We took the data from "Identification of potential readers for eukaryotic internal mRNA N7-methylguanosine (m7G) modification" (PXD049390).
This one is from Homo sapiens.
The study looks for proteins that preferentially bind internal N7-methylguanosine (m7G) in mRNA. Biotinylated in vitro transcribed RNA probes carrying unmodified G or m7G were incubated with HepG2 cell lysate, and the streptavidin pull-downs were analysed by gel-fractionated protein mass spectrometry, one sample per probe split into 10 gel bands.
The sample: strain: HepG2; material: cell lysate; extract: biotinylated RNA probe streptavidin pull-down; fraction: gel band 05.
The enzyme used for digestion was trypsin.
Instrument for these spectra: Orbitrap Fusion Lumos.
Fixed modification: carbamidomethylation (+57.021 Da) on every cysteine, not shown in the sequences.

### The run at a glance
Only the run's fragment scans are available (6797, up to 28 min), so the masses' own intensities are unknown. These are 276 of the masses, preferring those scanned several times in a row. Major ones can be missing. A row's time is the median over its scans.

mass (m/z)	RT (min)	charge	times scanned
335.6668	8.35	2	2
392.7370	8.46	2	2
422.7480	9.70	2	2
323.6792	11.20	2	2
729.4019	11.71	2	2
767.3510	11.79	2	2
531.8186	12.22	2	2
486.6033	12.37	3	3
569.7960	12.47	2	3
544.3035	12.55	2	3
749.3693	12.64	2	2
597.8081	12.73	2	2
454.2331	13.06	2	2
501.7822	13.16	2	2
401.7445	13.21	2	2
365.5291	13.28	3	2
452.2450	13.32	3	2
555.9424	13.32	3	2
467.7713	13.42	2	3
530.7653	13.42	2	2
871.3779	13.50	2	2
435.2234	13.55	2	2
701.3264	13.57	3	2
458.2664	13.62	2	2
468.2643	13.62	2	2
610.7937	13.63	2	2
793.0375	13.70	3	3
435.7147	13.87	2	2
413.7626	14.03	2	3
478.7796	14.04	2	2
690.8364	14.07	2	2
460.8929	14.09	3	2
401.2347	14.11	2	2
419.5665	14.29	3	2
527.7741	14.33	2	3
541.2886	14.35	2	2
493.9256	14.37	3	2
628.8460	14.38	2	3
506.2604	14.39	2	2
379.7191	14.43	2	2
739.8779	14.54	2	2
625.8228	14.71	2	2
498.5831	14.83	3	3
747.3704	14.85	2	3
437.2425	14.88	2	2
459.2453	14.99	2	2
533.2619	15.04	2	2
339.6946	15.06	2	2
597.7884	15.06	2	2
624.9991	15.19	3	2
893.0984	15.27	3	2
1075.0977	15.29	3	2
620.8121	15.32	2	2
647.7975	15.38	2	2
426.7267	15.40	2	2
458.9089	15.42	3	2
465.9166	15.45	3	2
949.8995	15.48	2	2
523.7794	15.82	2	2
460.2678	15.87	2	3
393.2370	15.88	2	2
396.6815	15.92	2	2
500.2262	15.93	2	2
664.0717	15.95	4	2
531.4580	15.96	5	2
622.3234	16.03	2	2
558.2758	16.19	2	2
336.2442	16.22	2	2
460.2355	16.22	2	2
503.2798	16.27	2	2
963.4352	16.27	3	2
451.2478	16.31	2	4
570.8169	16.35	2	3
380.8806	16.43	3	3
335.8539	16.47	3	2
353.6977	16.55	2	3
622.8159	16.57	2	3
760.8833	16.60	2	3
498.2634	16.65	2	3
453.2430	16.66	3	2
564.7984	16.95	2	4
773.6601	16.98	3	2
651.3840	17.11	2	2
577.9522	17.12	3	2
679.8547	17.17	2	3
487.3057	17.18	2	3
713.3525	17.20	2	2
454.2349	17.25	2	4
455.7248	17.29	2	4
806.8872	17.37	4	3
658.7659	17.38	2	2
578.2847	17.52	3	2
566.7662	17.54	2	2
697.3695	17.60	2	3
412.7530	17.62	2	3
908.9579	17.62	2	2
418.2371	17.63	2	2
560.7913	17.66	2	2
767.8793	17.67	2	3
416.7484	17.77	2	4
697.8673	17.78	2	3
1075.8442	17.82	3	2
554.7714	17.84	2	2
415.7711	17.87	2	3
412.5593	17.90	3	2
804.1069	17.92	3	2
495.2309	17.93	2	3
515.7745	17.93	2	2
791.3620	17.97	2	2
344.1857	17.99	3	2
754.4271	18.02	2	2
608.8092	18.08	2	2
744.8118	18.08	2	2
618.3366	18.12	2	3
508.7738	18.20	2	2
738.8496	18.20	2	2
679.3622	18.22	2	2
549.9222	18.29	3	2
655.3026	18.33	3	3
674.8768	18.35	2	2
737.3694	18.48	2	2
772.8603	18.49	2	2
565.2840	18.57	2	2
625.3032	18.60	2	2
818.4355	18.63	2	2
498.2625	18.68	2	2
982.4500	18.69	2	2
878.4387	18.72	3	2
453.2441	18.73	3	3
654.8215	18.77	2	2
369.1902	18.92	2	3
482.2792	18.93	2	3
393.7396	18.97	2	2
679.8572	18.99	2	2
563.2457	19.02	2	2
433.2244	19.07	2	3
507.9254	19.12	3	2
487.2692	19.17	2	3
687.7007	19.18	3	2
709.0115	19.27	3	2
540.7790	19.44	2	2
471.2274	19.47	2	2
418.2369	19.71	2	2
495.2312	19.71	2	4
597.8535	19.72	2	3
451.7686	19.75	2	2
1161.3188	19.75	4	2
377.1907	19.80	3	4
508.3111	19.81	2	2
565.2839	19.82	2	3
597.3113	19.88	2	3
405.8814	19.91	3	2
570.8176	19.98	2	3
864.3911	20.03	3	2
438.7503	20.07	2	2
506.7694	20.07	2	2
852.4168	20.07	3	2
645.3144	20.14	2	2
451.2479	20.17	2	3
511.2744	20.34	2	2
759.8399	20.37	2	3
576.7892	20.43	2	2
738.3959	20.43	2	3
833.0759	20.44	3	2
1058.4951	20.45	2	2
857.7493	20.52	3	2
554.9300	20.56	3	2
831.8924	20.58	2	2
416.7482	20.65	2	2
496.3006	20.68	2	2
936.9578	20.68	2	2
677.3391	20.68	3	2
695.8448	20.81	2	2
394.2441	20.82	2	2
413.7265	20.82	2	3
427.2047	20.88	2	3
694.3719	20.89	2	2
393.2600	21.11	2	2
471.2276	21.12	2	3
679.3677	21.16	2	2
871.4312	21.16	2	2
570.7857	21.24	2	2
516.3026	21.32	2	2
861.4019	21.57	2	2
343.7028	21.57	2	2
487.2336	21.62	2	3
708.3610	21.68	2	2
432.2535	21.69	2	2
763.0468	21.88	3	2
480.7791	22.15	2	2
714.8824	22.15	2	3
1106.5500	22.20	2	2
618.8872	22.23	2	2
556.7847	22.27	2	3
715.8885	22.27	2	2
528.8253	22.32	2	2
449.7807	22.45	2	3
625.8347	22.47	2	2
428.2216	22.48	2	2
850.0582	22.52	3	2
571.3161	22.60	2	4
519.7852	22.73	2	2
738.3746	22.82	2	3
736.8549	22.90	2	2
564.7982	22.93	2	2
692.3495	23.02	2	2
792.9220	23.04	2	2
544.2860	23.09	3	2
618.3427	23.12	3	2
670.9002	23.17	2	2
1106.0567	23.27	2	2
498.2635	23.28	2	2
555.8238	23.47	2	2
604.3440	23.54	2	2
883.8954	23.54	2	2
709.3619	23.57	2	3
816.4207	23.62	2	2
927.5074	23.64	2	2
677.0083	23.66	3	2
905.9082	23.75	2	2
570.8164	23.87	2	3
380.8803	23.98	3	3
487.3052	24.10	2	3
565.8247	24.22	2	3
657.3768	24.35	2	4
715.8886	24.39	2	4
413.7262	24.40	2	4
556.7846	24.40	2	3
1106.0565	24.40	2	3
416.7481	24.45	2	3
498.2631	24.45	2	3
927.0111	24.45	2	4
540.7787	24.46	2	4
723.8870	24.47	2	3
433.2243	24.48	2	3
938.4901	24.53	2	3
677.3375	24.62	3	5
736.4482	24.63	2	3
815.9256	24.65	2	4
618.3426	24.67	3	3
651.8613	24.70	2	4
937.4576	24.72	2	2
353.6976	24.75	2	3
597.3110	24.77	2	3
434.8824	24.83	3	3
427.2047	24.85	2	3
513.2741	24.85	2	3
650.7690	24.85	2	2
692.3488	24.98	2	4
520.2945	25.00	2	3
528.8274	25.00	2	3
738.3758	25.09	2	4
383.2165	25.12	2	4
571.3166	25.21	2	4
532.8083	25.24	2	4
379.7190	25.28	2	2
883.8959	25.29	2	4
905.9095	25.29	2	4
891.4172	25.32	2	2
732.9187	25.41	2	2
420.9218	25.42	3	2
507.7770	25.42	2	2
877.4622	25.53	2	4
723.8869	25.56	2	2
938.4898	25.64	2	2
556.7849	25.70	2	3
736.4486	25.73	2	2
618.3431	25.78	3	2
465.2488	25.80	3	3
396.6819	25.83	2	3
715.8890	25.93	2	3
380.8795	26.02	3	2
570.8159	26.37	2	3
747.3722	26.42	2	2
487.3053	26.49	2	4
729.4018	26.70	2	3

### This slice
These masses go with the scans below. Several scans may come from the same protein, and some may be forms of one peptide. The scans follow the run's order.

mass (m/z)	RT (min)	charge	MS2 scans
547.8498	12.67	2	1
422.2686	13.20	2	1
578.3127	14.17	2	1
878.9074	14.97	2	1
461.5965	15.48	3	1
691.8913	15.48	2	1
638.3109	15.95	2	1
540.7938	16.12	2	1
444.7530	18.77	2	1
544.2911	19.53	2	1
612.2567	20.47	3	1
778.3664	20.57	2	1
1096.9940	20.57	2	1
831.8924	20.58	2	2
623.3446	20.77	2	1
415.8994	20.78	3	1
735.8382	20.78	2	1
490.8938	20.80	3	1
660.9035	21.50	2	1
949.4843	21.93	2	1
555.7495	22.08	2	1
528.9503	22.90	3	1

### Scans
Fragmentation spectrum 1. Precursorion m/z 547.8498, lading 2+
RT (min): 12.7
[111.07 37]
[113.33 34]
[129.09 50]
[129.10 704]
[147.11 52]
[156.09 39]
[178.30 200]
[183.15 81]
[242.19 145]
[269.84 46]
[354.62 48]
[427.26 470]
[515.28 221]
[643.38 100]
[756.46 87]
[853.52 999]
Potential peptides:
1. KIPLKPSPSK [very strong, 99%]
From: Phosphatidylinositol 4-phosphate 5-kinase type-1 alpha (PIP5K1A, Q99755) (or a close relative)
Assignments:
| m/z | ion |
|---|---|
| 853.52 | y8 |
| 129.10 | y1-H2O |
| 427.26 | y8^2 |
| 515.28 | y5 |
| 242.19 | b2 |
| 643.38 | y6 |
| 756.46 | y7 |
| 147.11 | y1 |

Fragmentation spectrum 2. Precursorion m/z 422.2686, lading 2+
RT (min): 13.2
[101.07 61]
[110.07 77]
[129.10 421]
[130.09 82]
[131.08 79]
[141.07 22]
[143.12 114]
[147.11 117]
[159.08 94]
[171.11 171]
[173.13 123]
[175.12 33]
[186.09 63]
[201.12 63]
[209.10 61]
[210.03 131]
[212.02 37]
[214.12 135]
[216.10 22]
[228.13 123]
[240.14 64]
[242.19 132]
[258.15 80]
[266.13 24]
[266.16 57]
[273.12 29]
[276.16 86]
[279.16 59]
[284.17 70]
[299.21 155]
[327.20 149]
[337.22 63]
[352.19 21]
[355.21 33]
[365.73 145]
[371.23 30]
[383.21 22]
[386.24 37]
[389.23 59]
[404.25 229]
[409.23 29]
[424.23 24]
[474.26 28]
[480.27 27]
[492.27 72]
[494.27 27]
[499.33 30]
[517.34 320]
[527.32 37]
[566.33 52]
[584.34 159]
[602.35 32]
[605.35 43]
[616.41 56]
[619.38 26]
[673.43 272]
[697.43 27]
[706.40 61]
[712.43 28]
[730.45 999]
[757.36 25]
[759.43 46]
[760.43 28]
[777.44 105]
Potential peptides:
1. LGGVIKEK [very strong, 99%]
From: Nucleolar protein 58 (NOP58, Q9Y2X3)
Assignments:
| m/z | ion |
|---|---|
| 730.45 | y7 |
| 129.10 | y1-H2O |
| 517.34 | y4 |
| 673.43 | y6 |
| 404.25 | y3 |
| 171.11 | b2 |
| 299.21 | a4 |
| 327.20 | b4 |
| 365.73 | y7^2 |
| 214.12 | internal GGV |
| 242.19 | internal IK |
| 228.13 | b3 |
| 147.11 | y1 |
| 143.12 | a2 |
| 276.16 | y2 |
| 130.09 | y1-NH3 |
| 258.15 | y2-H2O |
| 337.22 | y6^2 |
| 616.41 | y5 |
| 386.24 | y3-H2O |
| 499.33 | y4-H2O |
| 371.23 | internal IKE |
| 712.43 | y7-H2O |
| 697.43 | b7 |

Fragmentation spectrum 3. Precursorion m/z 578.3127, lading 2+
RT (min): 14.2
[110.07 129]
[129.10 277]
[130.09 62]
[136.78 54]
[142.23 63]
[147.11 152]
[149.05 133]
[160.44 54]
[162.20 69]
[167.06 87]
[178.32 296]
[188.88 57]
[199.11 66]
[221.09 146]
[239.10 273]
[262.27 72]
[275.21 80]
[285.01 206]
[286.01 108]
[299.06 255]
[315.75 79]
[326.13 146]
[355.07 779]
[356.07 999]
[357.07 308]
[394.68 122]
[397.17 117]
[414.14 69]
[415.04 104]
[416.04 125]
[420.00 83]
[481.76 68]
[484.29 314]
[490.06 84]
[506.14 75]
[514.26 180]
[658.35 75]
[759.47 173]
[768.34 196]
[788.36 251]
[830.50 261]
Potential peptides:
1. MGHALEEIKK [very strong, 99%]
From: KH domain-containing, RNA-binding, signal transduction-associated protein 3 (KHDRBS3, O75525)
Assignments:
| m/z | ion |
|---|---|
| 484.29 | y8^2 |
| 129.10 | y1-H2O |
| 830.50 | y7 |
| 768.34 | b7 |
| 759.47 | y6 |
| 147.11 | y1 |
| 326.13 | b3 |
| 110.07 | H immonium |
| 397.17 | b4 |
| 275.21 | y2 |
| 130.09 | y1-NH3 |

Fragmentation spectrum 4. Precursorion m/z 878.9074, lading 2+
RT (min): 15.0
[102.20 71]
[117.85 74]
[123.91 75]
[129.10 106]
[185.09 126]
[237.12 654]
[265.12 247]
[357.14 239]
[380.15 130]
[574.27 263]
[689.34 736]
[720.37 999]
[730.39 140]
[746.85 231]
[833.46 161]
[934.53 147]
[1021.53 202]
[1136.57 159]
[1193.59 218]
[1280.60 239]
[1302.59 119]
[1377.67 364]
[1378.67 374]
Potential peptides:
1. TYDPSGDSTLPTCSKK [very strong, 99%]
From: Nucleolar protein 58 (NOP58, Q9Y2X3)
Assignments:
| m/z | ion |
|---|---|
| 720.37 | y6 |
| 689.34 | y13^2 |
| 237.12 | a2 |
| 1378.67 | y13 isotope |
| 1377.67 | y13 |
| 574.27 | internal PTCSK |
| 265.12 | b2 |
| 357.14 | internal DPSG |
| 746.85 | y14^2 |
| 1193.59 | y11 |
| 1021.53 | y9 |
| 833.46 | y7 |
| 1136.57 | y10 |
| 380.15 | b3 |
| 185.09 | internal PS |
| 129.10 | y1-H2O |

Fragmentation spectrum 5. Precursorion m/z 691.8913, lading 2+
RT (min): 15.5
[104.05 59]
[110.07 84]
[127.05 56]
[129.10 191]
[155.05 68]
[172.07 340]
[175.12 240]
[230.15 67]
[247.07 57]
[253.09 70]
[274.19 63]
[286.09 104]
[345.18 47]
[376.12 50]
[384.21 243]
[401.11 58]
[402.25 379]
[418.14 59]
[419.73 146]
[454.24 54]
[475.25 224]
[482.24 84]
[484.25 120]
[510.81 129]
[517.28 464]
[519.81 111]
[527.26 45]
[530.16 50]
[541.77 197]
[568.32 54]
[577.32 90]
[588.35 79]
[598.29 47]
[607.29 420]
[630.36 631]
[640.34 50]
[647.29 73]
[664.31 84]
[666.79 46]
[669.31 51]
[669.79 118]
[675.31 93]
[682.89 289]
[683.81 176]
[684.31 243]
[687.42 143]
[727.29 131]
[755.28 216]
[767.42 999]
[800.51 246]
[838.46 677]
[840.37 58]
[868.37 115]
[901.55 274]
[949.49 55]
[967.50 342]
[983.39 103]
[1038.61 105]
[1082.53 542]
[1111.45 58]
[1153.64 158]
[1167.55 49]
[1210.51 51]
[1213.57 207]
Potential peptides:
1. TKDHTLVQTIAR [very strong, 99%]
From: Ribosomal RNA processing protein 1 homolog B (RRP1B, Q14684)
Assignments:
| m/z | ion |
|---|---|
| 682.89 | precursor-H2O^2 |
| 901.55 | y8 |
| 800.51 | y7 |
| 175.12 | y1 |
| 1153.64 | y10 |
| 687.42 | y6 |
| 510.81 | y9-H2O^2 |
| 519.81 | y9^2 |
| 1038.61 | y9 |
| 577.32 | y10^2 |
| 110.07 | H immonium |
| 482.24 | b4 |
| 588.35 | y5 |
| 230.15 | b2 |
| 568.32 | y10-H2O^2 |
| 454.24 | a4 |
| 345.18 | b3 |
Probably co-isolated: GNMDEAHIDQVR, 2+, precursor 692.82. Ions: b2 172.07, y3 402.25, b4 418.14, y4 517.28, y5 630.36, b7 755.28, y6 767.42, y7 838.46, b8 868.37, y8 967.50, b9 983.39, y9 1082.53, b10 1111.45, y10 1213.57

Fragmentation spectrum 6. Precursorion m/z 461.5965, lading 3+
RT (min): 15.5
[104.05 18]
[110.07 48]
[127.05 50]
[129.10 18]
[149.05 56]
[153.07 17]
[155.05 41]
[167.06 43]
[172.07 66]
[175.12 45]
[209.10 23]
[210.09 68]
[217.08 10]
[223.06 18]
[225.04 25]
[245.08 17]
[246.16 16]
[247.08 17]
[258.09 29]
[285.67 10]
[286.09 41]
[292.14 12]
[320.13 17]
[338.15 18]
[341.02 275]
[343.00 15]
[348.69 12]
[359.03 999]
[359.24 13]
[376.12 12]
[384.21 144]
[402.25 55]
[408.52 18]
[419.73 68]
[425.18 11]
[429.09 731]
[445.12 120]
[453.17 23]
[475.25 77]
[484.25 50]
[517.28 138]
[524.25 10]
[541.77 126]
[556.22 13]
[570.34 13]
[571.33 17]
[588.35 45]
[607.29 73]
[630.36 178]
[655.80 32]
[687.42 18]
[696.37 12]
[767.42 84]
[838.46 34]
Same neutral mass as scan 5, in a different charge state and at about the same time. Shared peaks include scan 5's y1, y5 and y6.
Potential peptides:
1. TKDHTLVQTIAR [strong, 90%]
From: Ribosomal RNA processing protein 1 homolog B (RRP1B, Q14684)
Assignments:
| m/z | ion |
|---|---|
| 110.07 | H immonium |
| 175.12 | y1 |
| 588.35 | y5 |
| 687.42 | y6 |
| 571.33 | y5-NH3 |
| 246.16 | y2 |
| 570.34 | y5-H2O |
| 359.24 | y3 |
| 696.37 | b6 |
| 292.14 | b5^2 |
| 348.69 | b6^2 |
| 285.67 | y5-H2O^2 |
Probably co-isolated: GNMDEAHIDQVR, 3+, precursor 462.21. Ions: b2 172.07, y3 402.25, y4 517.28, y5 630.36, y6 767.42, y7 838.46

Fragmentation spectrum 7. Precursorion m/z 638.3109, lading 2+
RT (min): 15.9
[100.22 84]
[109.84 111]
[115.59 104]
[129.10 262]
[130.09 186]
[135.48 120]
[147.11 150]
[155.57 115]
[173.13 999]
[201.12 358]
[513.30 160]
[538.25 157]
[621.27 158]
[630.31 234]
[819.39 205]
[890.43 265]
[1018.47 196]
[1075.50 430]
Potential peptides:
1. TVGQAFEVCHK [very strong, 99%]
From: Carboxyl-terminal PDZ ligand of neuronal nitric oxide synthase protein (NOS1AP, O75052)
Assignments:
| m/z | ion |
|---|---|
| 173.13 | a2 |
| 1075.50 | y9 |
| 201.12 | b2 |
| 890.43 | y7 |
| 129.10 | y1-H2O |
| 819.39 | y6 |
| 1018.47 | y8 |
| 130.09 | y1-NH3 |
| 538.25 | y9^2 |
| 147.11 | y1 |

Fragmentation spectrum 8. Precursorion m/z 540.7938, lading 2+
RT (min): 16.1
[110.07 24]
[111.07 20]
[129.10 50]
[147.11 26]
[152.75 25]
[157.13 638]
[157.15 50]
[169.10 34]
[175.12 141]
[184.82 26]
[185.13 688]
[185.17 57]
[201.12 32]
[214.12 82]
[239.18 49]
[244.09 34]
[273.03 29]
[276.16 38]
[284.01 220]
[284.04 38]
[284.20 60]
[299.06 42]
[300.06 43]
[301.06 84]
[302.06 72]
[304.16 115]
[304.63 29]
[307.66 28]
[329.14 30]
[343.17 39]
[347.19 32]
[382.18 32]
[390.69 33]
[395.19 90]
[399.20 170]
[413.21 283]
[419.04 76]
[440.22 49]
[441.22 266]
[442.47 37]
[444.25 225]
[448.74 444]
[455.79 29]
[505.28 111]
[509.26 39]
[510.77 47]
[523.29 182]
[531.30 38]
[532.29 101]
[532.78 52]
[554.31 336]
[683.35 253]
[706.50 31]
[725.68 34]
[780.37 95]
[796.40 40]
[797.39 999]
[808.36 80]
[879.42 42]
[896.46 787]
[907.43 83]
Potential peptides: unidentified

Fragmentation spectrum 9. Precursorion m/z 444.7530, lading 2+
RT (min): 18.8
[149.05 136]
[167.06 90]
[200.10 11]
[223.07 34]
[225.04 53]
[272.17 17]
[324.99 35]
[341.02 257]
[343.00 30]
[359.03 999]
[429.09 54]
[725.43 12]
Potential peptides:
1. VEIVAAMR [weak, 60%]
2. another sequence or form [weak, 40%]
From: Carboxyl-terminal PDZ ligand of neuronal nitric oxide synthase protein (NOS1AP, O75052), if the peptide is right
Assignments: none made

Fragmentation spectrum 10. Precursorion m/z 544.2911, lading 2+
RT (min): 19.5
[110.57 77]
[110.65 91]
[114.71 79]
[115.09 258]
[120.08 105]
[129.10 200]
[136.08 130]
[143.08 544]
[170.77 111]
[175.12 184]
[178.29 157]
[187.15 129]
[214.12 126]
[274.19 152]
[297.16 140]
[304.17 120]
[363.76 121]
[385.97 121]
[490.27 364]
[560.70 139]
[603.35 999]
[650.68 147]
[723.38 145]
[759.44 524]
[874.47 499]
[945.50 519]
Potential peptides:
1. AAADGVLSEVR [very strong, 99%]
From: Programmed cell death protein 7 (PDCD7, Q8N8D1)
Assignments:
| m/z | ion |
|---|---|
| 603.35 | y5 |
| 143.08 | b2 |
| 759.44 | y7 |
| 945.50 | y9 |
| 874.47 | y8 |
| 490.27 | y4 |
| 115.09 | a2 |
| 175.12 | y1 |
| 274.19 | y2 |
| 214.12 | b3 |

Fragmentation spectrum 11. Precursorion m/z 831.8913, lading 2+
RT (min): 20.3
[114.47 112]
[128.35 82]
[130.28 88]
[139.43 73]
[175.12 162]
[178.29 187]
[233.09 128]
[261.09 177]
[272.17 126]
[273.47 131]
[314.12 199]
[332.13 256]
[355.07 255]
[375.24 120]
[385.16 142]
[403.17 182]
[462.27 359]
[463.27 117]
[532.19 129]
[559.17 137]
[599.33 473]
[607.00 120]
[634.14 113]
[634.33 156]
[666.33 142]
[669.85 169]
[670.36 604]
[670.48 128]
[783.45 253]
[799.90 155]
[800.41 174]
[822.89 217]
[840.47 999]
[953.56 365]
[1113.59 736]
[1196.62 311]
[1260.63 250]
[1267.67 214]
Potential peptides:
1. EMAAM(+15.99)CLGLAHSLSR [very strong, 99%]
From: Nucleolar protein 58 (NOP58, Q9Y2X3)
Assignments:
| m/z | ion |
|---|---|
| 840.47 | y8 |
| 1113.59 | y10 |
| 670.36 | y6 |
| 599.33 | y5 |
| 953.56 | y9 |
| 462.27 | y4 |
| 1196.62 | y11-CH4SO |
| 332.13 | b3 |
| 783.45 | y7 |
| 1260.63 | y11 |
| 822.89 | precursor-H2O^2 |
| 314.12 | b3-H2O |
| 403.17 | b4 |
| 261.09 | b2 |
| 175.12 | y1 |
| 634.33 | y12-CH4SO^2 |
| 799.90 | precursor-CH4SO^2 |
| 666.33 | y12^2 |
| 385.16 | b4-H2O |
| 532.19 | b5-H2O |
| 233.09 | a2 |
| 375.24 | y3 |

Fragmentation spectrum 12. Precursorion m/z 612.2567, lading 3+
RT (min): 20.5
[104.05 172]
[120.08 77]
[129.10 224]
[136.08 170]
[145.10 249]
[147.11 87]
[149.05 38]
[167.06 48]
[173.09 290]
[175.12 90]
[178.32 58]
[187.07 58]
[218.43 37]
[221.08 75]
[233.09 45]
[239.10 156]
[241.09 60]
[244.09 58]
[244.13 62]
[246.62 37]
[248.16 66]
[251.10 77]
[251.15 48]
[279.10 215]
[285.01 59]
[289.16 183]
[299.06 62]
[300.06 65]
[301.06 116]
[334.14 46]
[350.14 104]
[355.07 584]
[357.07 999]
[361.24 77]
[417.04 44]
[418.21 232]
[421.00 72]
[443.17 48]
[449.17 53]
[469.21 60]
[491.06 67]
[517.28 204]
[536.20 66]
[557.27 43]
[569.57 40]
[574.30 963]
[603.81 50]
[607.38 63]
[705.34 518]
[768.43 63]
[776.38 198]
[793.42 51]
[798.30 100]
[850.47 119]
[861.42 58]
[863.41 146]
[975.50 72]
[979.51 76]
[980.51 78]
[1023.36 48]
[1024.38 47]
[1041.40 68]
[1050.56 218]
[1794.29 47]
Potential peptides:
1. YDAFGEDSSSAMGVENR [very strong, 99%]
From: Nucleolar protein 58 (NOP58, Q9Y2X3)
Assignments:
| m/z | ion |
|---|---|
| 574.30 | y5 |
| 705.34 | y6 |
| 418.21 | y3 |
| 279.10 | b2 |
| 517.28 | y4 |
| 776.38 | y7 |
| 289.16 | y2 |
| 104.05 | M immonium |
| 136.08 | Y immonium |
| 863.41 | y8 |
| 350.14 | b3 |
| 798.30 | b7 |
| 175.12 | y1 |
| 251.10 | a2 |
| 120.08 | F immonium |
| 244.09 | internal EN |
| 187.07 | internal DA |
| 449.17 | internal FGED |
| 334.14 | internal DAF |
| 557.27 | y5-NH3 |

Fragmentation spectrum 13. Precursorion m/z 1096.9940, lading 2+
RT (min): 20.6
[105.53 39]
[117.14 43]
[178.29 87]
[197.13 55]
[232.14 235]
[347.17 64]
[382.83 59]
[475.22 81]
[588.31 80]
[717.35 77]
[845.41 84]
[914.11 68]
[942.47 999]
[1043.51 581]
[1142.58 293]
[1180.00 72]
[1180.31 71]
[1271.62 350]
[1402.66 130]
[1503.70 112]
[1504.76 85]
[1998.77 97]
Potential peptides:
1. ITAEDCTMEVTPGAEIQDGR [very strong, 99%]
From: Pre-mRNA 3'-end-processing factor FIP1 (FIP1L1, Q6UN15)
Assignments:
| m/z | ion |
|---|---|
| 942.47 | y9 |
| 1043.51 | y10 |
| 1271.62 | y12 |
| 1142.58 | y11 |
| 232.14 | y2 |
| 1402.66 | y13 |
| 1503.70 | y14 |
| 845.41 | y8 |
| 475.22 | y4 |
| 588.31 | y5 |
| 717.35 | y6 |
| 347.17 | y3 |
| 197.13 | b2-H2O |

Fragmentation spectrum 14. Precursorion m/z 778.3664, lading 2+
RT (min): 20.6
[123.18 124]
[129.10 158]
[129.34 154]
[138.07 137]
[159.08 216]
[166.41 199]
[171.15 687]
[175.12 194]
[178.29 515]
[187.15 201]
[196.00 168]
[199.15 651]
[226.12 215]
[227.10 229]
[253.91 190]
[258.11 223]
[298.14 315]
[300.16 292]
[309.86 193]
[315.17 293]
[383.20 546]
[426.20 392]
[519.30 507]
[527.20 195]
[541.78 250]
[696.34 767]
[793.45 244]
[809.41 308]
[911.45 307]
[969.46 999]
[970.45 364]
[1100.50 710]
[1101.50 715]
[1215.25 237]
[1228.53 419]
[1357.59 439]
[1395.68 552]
Potential peptides:
1. VVEQMCITQYER [very strong, 99%]
From: Major prion protein (PRNP, P04156)
Assignments:
| m/z | ion |
|---|---|
| 969.46 | y7 |
| 696.34 | y5 |
| 1101.50 | y8 isotope |
| 1100.50 | y8 |
| 171.15 | a2 |
| 199.15 | b2 |
| 1357.59 | y10 |
| 1228.53 | y9 |
| 809.41 | y6 |
| 175.12 | y1 |

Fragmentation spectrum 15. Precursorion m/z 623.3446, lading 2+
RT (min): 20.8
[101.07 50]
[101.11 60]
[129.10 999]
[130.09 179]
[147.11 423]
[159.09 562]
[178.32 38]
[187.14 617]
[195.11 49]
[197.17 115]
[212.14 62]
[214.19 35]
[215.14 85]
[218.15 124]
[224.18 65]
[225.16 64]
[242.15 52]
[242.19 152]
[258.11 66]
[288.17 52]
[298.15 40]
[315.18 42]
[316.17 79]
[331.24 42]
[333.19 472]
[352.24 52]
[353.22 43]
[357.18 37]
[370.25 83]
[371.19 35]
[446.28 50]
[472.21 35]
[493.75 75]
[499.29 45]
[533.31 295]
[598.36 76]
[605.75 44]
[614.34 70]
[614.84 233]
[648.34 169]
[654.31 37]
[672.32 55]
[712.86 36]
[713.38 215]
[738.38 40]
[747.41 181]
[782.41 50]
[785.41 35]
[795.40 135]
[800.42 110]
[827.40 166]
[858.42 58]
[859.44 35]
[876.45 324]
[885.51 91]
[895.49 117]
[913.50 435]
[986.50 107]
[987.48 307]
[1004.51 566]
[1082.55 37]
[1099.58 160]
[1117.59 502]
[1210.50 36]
Potential peptides:
1. KLQEVDSLWK [very strong, 99%]
From: Nucleolar protein 58 (NOP58, Q9Y2X3)
Assignments:
| m/z | ion |
|---|---|
| 129.10 | y1-H2O |
| 1004.51 | y8 |
| 159.09 | W immonium |
| 1117.59 | y9 |
| 333.19 | y2 |
| 913.50 | b8 |
| 147.11 | y1 |
| 876.45 | y7 |
| 987.48 | y8-NH3 |
| 533.31 | y4 |
| 614.84 | precursor-NH3^2 |
| 713.38 | b6 |
| 747.41 | y6 |
| 130.09 | y1-NH3 |
| 648.34 | y5 |
| 1099.58 | b9 |
| 242.19 | b2 |
| 895.49 | b8-H2O |
| 800.42 | b7 |
| 986.50 | y8-H2O |
| 885.51 | a8 |
| 370.25 | b3 |
| 316.17 | y2-NH3 |
| 598.36 | b5 |
| 493.75 | y8-H2O^2 |
| 614.34 | precursor-H2O^2 |
| 258.11 | internal QE |
| 224.18 | b2-H2O |
| 225.16 | b2-NH3 |
| 101.11 | a1 |
| 242.15 | internal LQ |
| 352.24 | b3-H2O |
| 101.07 | Q immonium |
| 782.41 | b7-H2O |
| 446.28 | y3 |
| 499.29 | b4 |
| 353.22 | b3-NH3 |
| 315.18 | y2-H2O |
| 357.18 | internal QEV |
| 1082.55 | b9-NH3 |
| 371.19 | internal LQE |
| 214.19 | a2 |
| 472.21 | internal QEVD |

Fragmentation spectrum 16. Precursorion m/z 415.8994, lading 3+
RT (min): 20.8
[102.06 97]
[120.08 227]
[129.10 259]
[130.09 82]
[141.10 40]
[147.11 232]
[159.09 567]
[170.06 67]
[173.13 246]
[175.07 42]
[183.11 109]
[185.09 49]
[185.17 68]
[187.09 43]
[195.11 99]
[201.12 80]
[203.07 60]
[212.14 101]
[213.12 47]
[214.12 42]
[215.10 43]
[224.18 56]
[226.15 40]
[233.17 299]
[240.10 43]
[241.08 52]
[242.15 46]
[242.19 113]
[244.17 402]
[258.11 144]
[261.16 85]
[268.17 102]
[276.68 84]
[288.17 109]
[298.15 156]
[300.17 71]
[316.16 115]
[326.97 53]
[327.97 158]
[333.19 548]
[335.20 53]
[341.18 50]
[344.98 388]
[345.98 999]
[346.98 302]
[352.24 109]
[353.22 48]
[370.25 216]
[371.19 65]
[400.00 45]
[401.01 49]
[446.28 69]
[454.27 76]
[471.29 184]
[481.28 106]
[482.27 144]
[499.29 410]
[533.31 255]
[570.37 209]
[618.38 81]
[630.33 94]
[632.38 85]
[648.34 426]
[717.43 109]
Same neutral mass as scan 15, at another charge and at about the same time. The peaks in common include that scan's b2, b3, b4, y1, y2, y3, y4 and y5.
Potential peptides:
1. KLQEVDSLWK [very strong, 99%]
From: Nucleolar protein 58 (NOP58, Q9Y2X3)
Assignments:
| m/z | ion |
|---|---|
| 159.09 | W immonium |
| 333.19 | y2 |
| 648.34 | y5 |
| 499.29 | b4 |
| 129.10 | y1-H2O |
| 533.31 | y4 |
| 147.11 | y1 |
| 370.25 | b3 |
| 471.29 | a4 |
| 482.27 | b4-NH3 |
| 242.19 | b2 |
| 352.24 | b3-H2O |
| 481.28 | b4-H2O |
| 102.06 | E immonium |
| 630.33 | y5-H2O |
| 130.09 | y1-NH3 |
| 446.28 | y3 |
| 371.19 | internal LQE |
| 224.18 | b2-H2O |
| 353.22 | b3-NH3 |

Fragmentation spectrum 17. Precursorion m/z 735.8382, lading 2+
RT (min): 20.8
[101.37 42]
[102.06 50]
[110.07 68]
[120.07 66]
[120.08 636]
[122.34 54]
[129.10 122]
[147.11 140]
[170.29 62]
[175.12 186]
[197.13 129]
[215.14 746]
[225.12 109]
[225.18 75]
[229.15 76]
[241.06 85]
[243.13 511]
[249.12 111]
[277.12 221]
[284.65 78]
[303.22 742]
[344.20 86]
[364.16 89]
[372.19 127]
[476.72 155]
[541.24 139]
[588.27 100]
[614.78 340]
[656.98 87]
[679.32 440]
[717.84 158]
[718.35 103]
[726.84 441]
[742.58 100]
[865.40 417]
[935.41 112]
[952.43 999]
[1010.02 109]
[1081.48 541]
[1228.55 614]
Potential peptides:
1. ELFESWCTDKR [very strong, 99%]
From: Cleavage and polyadenylation specificity factor subunit 3 (CPSF3, Q9UKF6)
Assignments:
| m/z | ion |
|---|---|
| 952.43 | y7 |
| 215.14 | a2 |
| 303.22 | y2 |
| 120.08 | F immonium |
| 1228.55 | y9 |
| 1081.48 | y8 |
| 243.13 | b2 |
| 726.84 | precursor-H2O^2 |
| 679.32 | y5 |
| 865.40 | y6 |
| 614.78 | y9^2 |
| 277.12 | internal FE |
| 175.12 | y1 |
| 476.72 | y7^2 |
| 541.24 | y8^2 |
| 372.19 | b3-H2O |
| 935.41 | y7-NH3 |
| 249.12 | internal FE-CO |
| 225.12 | b2-H2O |
| 588.27 | b5-H2O |
| 102.06 | a1 |

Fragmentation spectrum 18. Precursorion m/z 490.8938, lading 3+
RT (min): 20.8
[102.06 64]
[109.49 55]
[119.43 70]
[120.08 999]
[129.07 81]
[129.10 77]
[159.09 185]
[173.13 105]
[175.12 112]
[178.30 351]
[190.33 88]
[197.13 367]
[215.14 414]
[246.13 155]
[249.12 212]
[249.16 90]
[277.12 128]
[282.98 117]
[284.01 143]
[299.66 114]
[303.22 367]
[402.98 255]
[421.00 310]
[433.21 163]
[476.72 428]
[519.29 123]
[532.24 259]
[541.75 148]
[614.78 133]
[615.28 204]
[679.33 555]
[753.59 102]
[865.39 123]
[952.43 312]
Same neutral mass as scan 17, at another charge and at about the same time. Recurring here: scan 17's y1, y2, y5, y6, y7, y7^2 and y9^2.
Potential peptides:
1. ELFESWCTDKR [very strong, 99%]
From: Cleavage and polyadenylation specificity factor subunit 3 (CPSF3, Q9UKF6)
Assignments:
| m/z | ion |
|---|---|
| 120.08 | F immonium |
| 679.33 | y5 |
| 476.72 | y7^2 |
| 215.14 | a2 |
| 303.22 | y2 |
| 952.43 | y7 |
| 532.24 | y8-H2O^2 |
| 249.12 | internal FE-CO |
| 159.09 | W immonium |
| 433.21 | y6^2 |
| 614.78 | y9^2 |
| 277.12 | internal FE |
| 519.29 | y4 |
| 865.39 | y6 |
| 175.12 | y1 |
| 102.06 | a1 |

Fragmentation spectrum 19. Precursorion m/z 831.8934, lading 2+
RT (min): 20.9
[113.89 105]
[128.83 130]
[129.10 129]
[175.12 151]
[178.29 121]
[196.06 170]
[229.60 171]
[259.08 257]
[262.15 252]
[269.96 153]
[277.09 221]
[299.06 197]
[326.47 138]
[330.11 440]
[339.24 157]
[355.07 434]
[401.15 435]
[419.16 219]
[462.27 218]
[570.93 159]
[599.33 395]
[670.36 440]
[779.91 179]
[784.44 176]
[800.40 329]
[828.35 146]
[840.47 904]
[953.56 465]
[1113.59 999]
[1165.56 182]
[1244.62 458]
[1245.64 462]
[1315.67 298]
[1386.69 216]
The same precursor as scan 11. A modification may sit on another residue here, which would move the fragments between the two sites. Shared peaks include that scan's y1, y4, y5, y6, y8, y9 and y10.
Potential peptides:
1. EM(+15.99)AAMCLGLAHSLSR [very strong, 99%]
From: Nucleolar protein 58 (NOP58, Q9Y2X3)
Assignments:
| m/z | ion |
|---|---|
| 1113.59 | y10 |
| 840.47 | y8 |
| 953.56 | y9 |
| 1244.62 | y11 |
| 670.36 | y6 |
| 330.11 | b3-H2O |
| 401.15 | b4-H2O |
| 599.33 | y5 |
| 1315.67 | y12 |
| 259.08 | b2-H2O |
| 262.15 | y2 |
| 277.09 | b2 |
| 419.16 | b4 |
| 462.27 | y4 |
| 1386.69 | y13 |
| 175.12 | y1 |

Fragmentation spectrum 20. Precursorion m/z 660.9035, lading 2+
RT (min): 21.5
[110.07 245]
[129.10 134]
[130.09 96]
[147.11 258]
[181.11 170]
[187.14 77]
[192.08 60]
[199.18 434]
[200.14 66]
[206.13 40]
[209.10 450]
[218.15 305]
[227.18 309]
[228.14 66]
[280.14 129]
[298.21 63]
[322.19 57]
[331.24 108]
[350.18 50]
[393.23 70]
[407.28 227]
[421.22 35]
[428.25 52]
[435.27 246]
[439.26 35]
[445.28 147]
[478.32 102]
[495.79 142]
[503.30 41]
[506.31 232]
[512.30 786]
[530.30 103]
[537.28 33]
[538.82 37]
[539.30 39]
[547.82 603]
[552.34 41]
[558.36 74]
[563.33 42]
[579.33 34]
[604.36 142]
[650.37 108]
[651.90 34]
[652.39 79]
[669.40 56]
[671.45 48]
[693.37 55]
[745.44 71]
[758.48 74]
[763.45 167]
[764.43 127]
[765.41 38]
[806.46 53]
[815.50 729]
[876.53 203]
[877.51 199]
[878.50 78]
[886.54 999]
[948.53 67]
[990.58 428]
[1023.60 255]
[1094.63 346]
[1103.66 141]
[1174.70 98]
Potential peptides:
1. LIAHAGSLLNLAK [very strong, 99%]
From: Nucleolar protein 58 (NOP58, Q9Y2X3)
Assignments:
| m/z | ion |
|---|---|
| 886.54 | y9 |
| 512.30 | y10^2 |
| 815.50 | y8 |
| 547.82 | y11^2 |
| 209.10 | internal AH |
| 199.18 | a2 |
| 990.58 | b10 |
| 1094.63 | y11 |
| 227.18 | b2 |
| 218.15 | y2 |
| 147.11 | y1 |
| 1023.60 | y10 |
| 435.27 | b4 |
| 110.07 | H immonium |
| 506.31 | b5 |
| 407.28 | a4 |
| 876.53 | b9 |
| 181.11 | internal AH-CO |
| 763.45 | b8 |
| 445.28 | y4 |
| 604.36 | y12^2 |
| 495.79 | b10^2 |
| 1103.66 | b11 |
| 129.10 | y1-H2O |
| 280.14 | internal AHA |
| 650.37 | b7 |
| 331.24 | y3 |
| 478.32 | a5 |
| 1174.70 | b12 |
| 130.09 | y1-NH3 |
| 558.36 | y5 |
| 758.48 | y7 |
| 745.44 | b8-H2O |
| 393.23 | internal IAHA |
| 228.14 | internal LN |
| 200.14 | y2-H2O |
| 298.21 | b3 |
| 322.19 | internal IAH |
| 428.25 | y4-NH3 |
| 671.45 | y6 |
| 563.33 | b6 |
| 552.34 | b11^2 |
| 503.30 | y10-H2O^2 |
| 539.30 | y11-NH3^2 |
| 538.82 | y11-H2O^2 |
| 651.90 | precursor-H2O^2 |

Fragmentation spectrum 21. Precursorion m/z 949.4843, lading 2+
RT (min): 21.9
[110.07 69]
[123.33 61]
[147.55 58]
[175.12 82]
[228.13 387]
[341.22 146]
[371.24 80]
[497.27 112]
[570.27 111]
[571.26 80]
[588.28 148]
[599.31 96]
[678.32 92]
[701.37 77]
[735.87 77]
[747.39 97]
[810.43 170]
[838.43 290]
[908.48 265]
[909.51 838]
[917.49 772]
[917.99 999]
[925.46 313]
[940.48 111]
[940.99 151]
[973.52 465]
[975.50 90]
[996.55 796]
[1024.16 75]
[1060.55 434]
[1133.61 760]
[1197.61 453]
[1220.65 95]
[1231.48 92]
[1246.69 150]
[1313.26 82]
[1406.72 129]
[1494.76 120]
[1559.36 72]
Potential peptides:
1. LNLSCIHSPVVNELM(+15.99)R [very strong, 99%]
From: Nucleolar protein 58 (NOP58, Q9Y2X3)
Assignments:
| m/z | ion |
|---|---|
| 917.99 | precursor-CH4SO^2 isotope |
| 909.51 | y8-CH4SO |
| 996.55 | y9-CH4SO |
| 917.49 | precursor-CH4SO^2 |
| 1133.61 | y10-CH4SO |
| 973.52 | y8 |
| 1197.61 | y10 |
| 1060.55 | y9 |
| 228.13 | b2 |
| 925.46 | b8 |
| 838.43 | b7 |
| 810.43 | a7 |
| 940.99 | precursor-H2O^2 isotope |
| 1246.69 | y11-CH4SO |
| 588.28 | b5 |
| 341.22 | b3 |
| 1406.72 | y12-CH4SO |
| 940.48 | precursor-H2O^2 |
| 570.27 | b5-H2O |
| 599.31 | y10^2 |
| 1220.65 | b11 |
| 678.32 | y5 |
| 175.12 | y1 |
| 571.26 | b5-NH3 |
| 371.24 | y3-CH4SO |
| 701.37 | b6 |
| 735.87 | y12^2 |
| 110.07 | H immonium |

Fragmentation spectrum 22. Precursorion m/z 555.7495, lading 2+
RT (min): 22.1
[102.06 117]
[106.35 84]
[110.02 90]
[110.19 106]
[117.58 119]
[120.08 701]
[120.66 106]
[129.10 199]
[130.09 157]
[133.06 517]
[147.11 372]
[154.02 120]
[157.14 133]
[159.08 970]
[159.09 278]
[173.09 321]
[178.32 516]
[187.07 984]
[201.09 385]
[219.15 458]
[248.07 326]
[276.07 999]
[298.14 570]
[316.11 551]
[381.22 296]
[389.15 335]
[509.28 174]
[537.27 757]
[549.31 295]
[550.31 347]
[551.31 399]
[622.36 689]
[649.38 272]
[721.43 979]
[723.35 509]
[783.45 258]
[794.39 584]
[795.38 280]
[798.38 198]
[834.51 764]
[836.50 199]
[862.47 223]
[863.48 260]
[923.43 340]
Potential peptides: unassigned

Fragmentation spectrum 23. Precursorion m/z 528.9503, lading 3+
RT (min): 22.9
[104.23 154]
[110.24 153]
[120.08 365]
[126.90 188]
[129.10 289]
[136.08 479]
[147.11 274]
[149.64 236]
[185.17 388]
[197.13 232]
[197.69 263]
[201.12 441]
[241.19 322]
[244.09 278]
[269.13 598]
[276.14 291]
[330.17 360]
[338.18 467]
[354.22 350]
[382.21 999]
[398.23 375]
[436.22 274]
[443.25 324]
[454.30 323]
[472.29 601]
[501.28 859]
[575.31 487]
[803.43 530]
Potential peptides:
1. LSELLPEEVEAEVK [strong, 90%]
From: Nucleolar protein 58 (NOP58, Q9Y2X3)
Assignments:
| m/z | ion |
|---|---|
| 803.43 | y7 |
| 575.31 | y5 |
| 201.12 | b2 |
| 330.17 | b3 |
| 443.25 | b4 |
| 129.10 | y1-H2O |
| 147.11 | y1 |

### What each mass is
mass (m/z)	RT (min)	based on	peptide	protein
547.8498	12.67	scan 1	KIPLKPSPSK	PIP5K1A (or a close relative)
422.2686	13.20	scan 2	LGGVIKEK	NOP58
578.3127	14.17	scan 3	MGHALEEIKK	KHDRBS3
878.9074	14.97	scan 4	TYDPSGDSTLPTCSKK	NOP58
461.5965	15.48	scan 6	TKDHTLVQTIAR	RRP1B
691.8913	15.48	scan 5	TKDHTLVQTIAR	RRP1B
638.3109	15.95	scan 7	TVGQAFEVCHK	NOS1AP
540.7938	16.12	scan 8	unknown	-
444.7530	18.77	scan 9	VEIVAAMR (uncertain)	NOS1AP, if the peptide is right
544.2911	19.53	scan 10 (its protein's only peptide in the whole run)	AAADGVLSEVR	PDCD7 (rests on one peptide)
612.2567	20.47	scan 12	YDAFGEDSSSAMGVENR	NOP58
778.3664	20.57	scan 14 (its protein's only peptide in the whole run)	VVEQMCITQYER	PRNP (rests on one peptide)
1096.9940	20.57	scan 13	ITAEDCTMEVTPGAEIQDGR	FIP1L1
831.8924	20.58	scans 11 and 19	EM(+15.99)AAMCLGLAHSLSR	NOP58
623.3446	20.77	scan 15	KLQEVDSLWK	NOP58
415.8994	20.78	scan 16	KLQEVDSLWK	NOP58
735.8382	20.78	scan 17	ELFESWCTDKR	CPSF3
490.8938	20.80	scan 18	ELFESWCTDKR	CPSF3
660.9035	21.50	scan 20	LIAHAGSLLNLAK	NOP58
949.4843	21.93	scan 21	LNLSCIHSPVVNELM(+15.99)R	NOP58
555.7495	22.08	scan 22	unknown	-
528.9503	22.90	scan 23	LSELLPEEVEAEVK	NOP58

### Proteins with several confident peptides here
- Scans 2, 4, 11, 12, 15, 16, 19, 20, 21 and 23: 8 peptides of Nucleolar protein 58 (NOP58, Q9Y2X3). These scans cover residues 21-30, 94-117, 134-148, 222-235, 298-310, 372-388 and 427-442 of its 529 residues.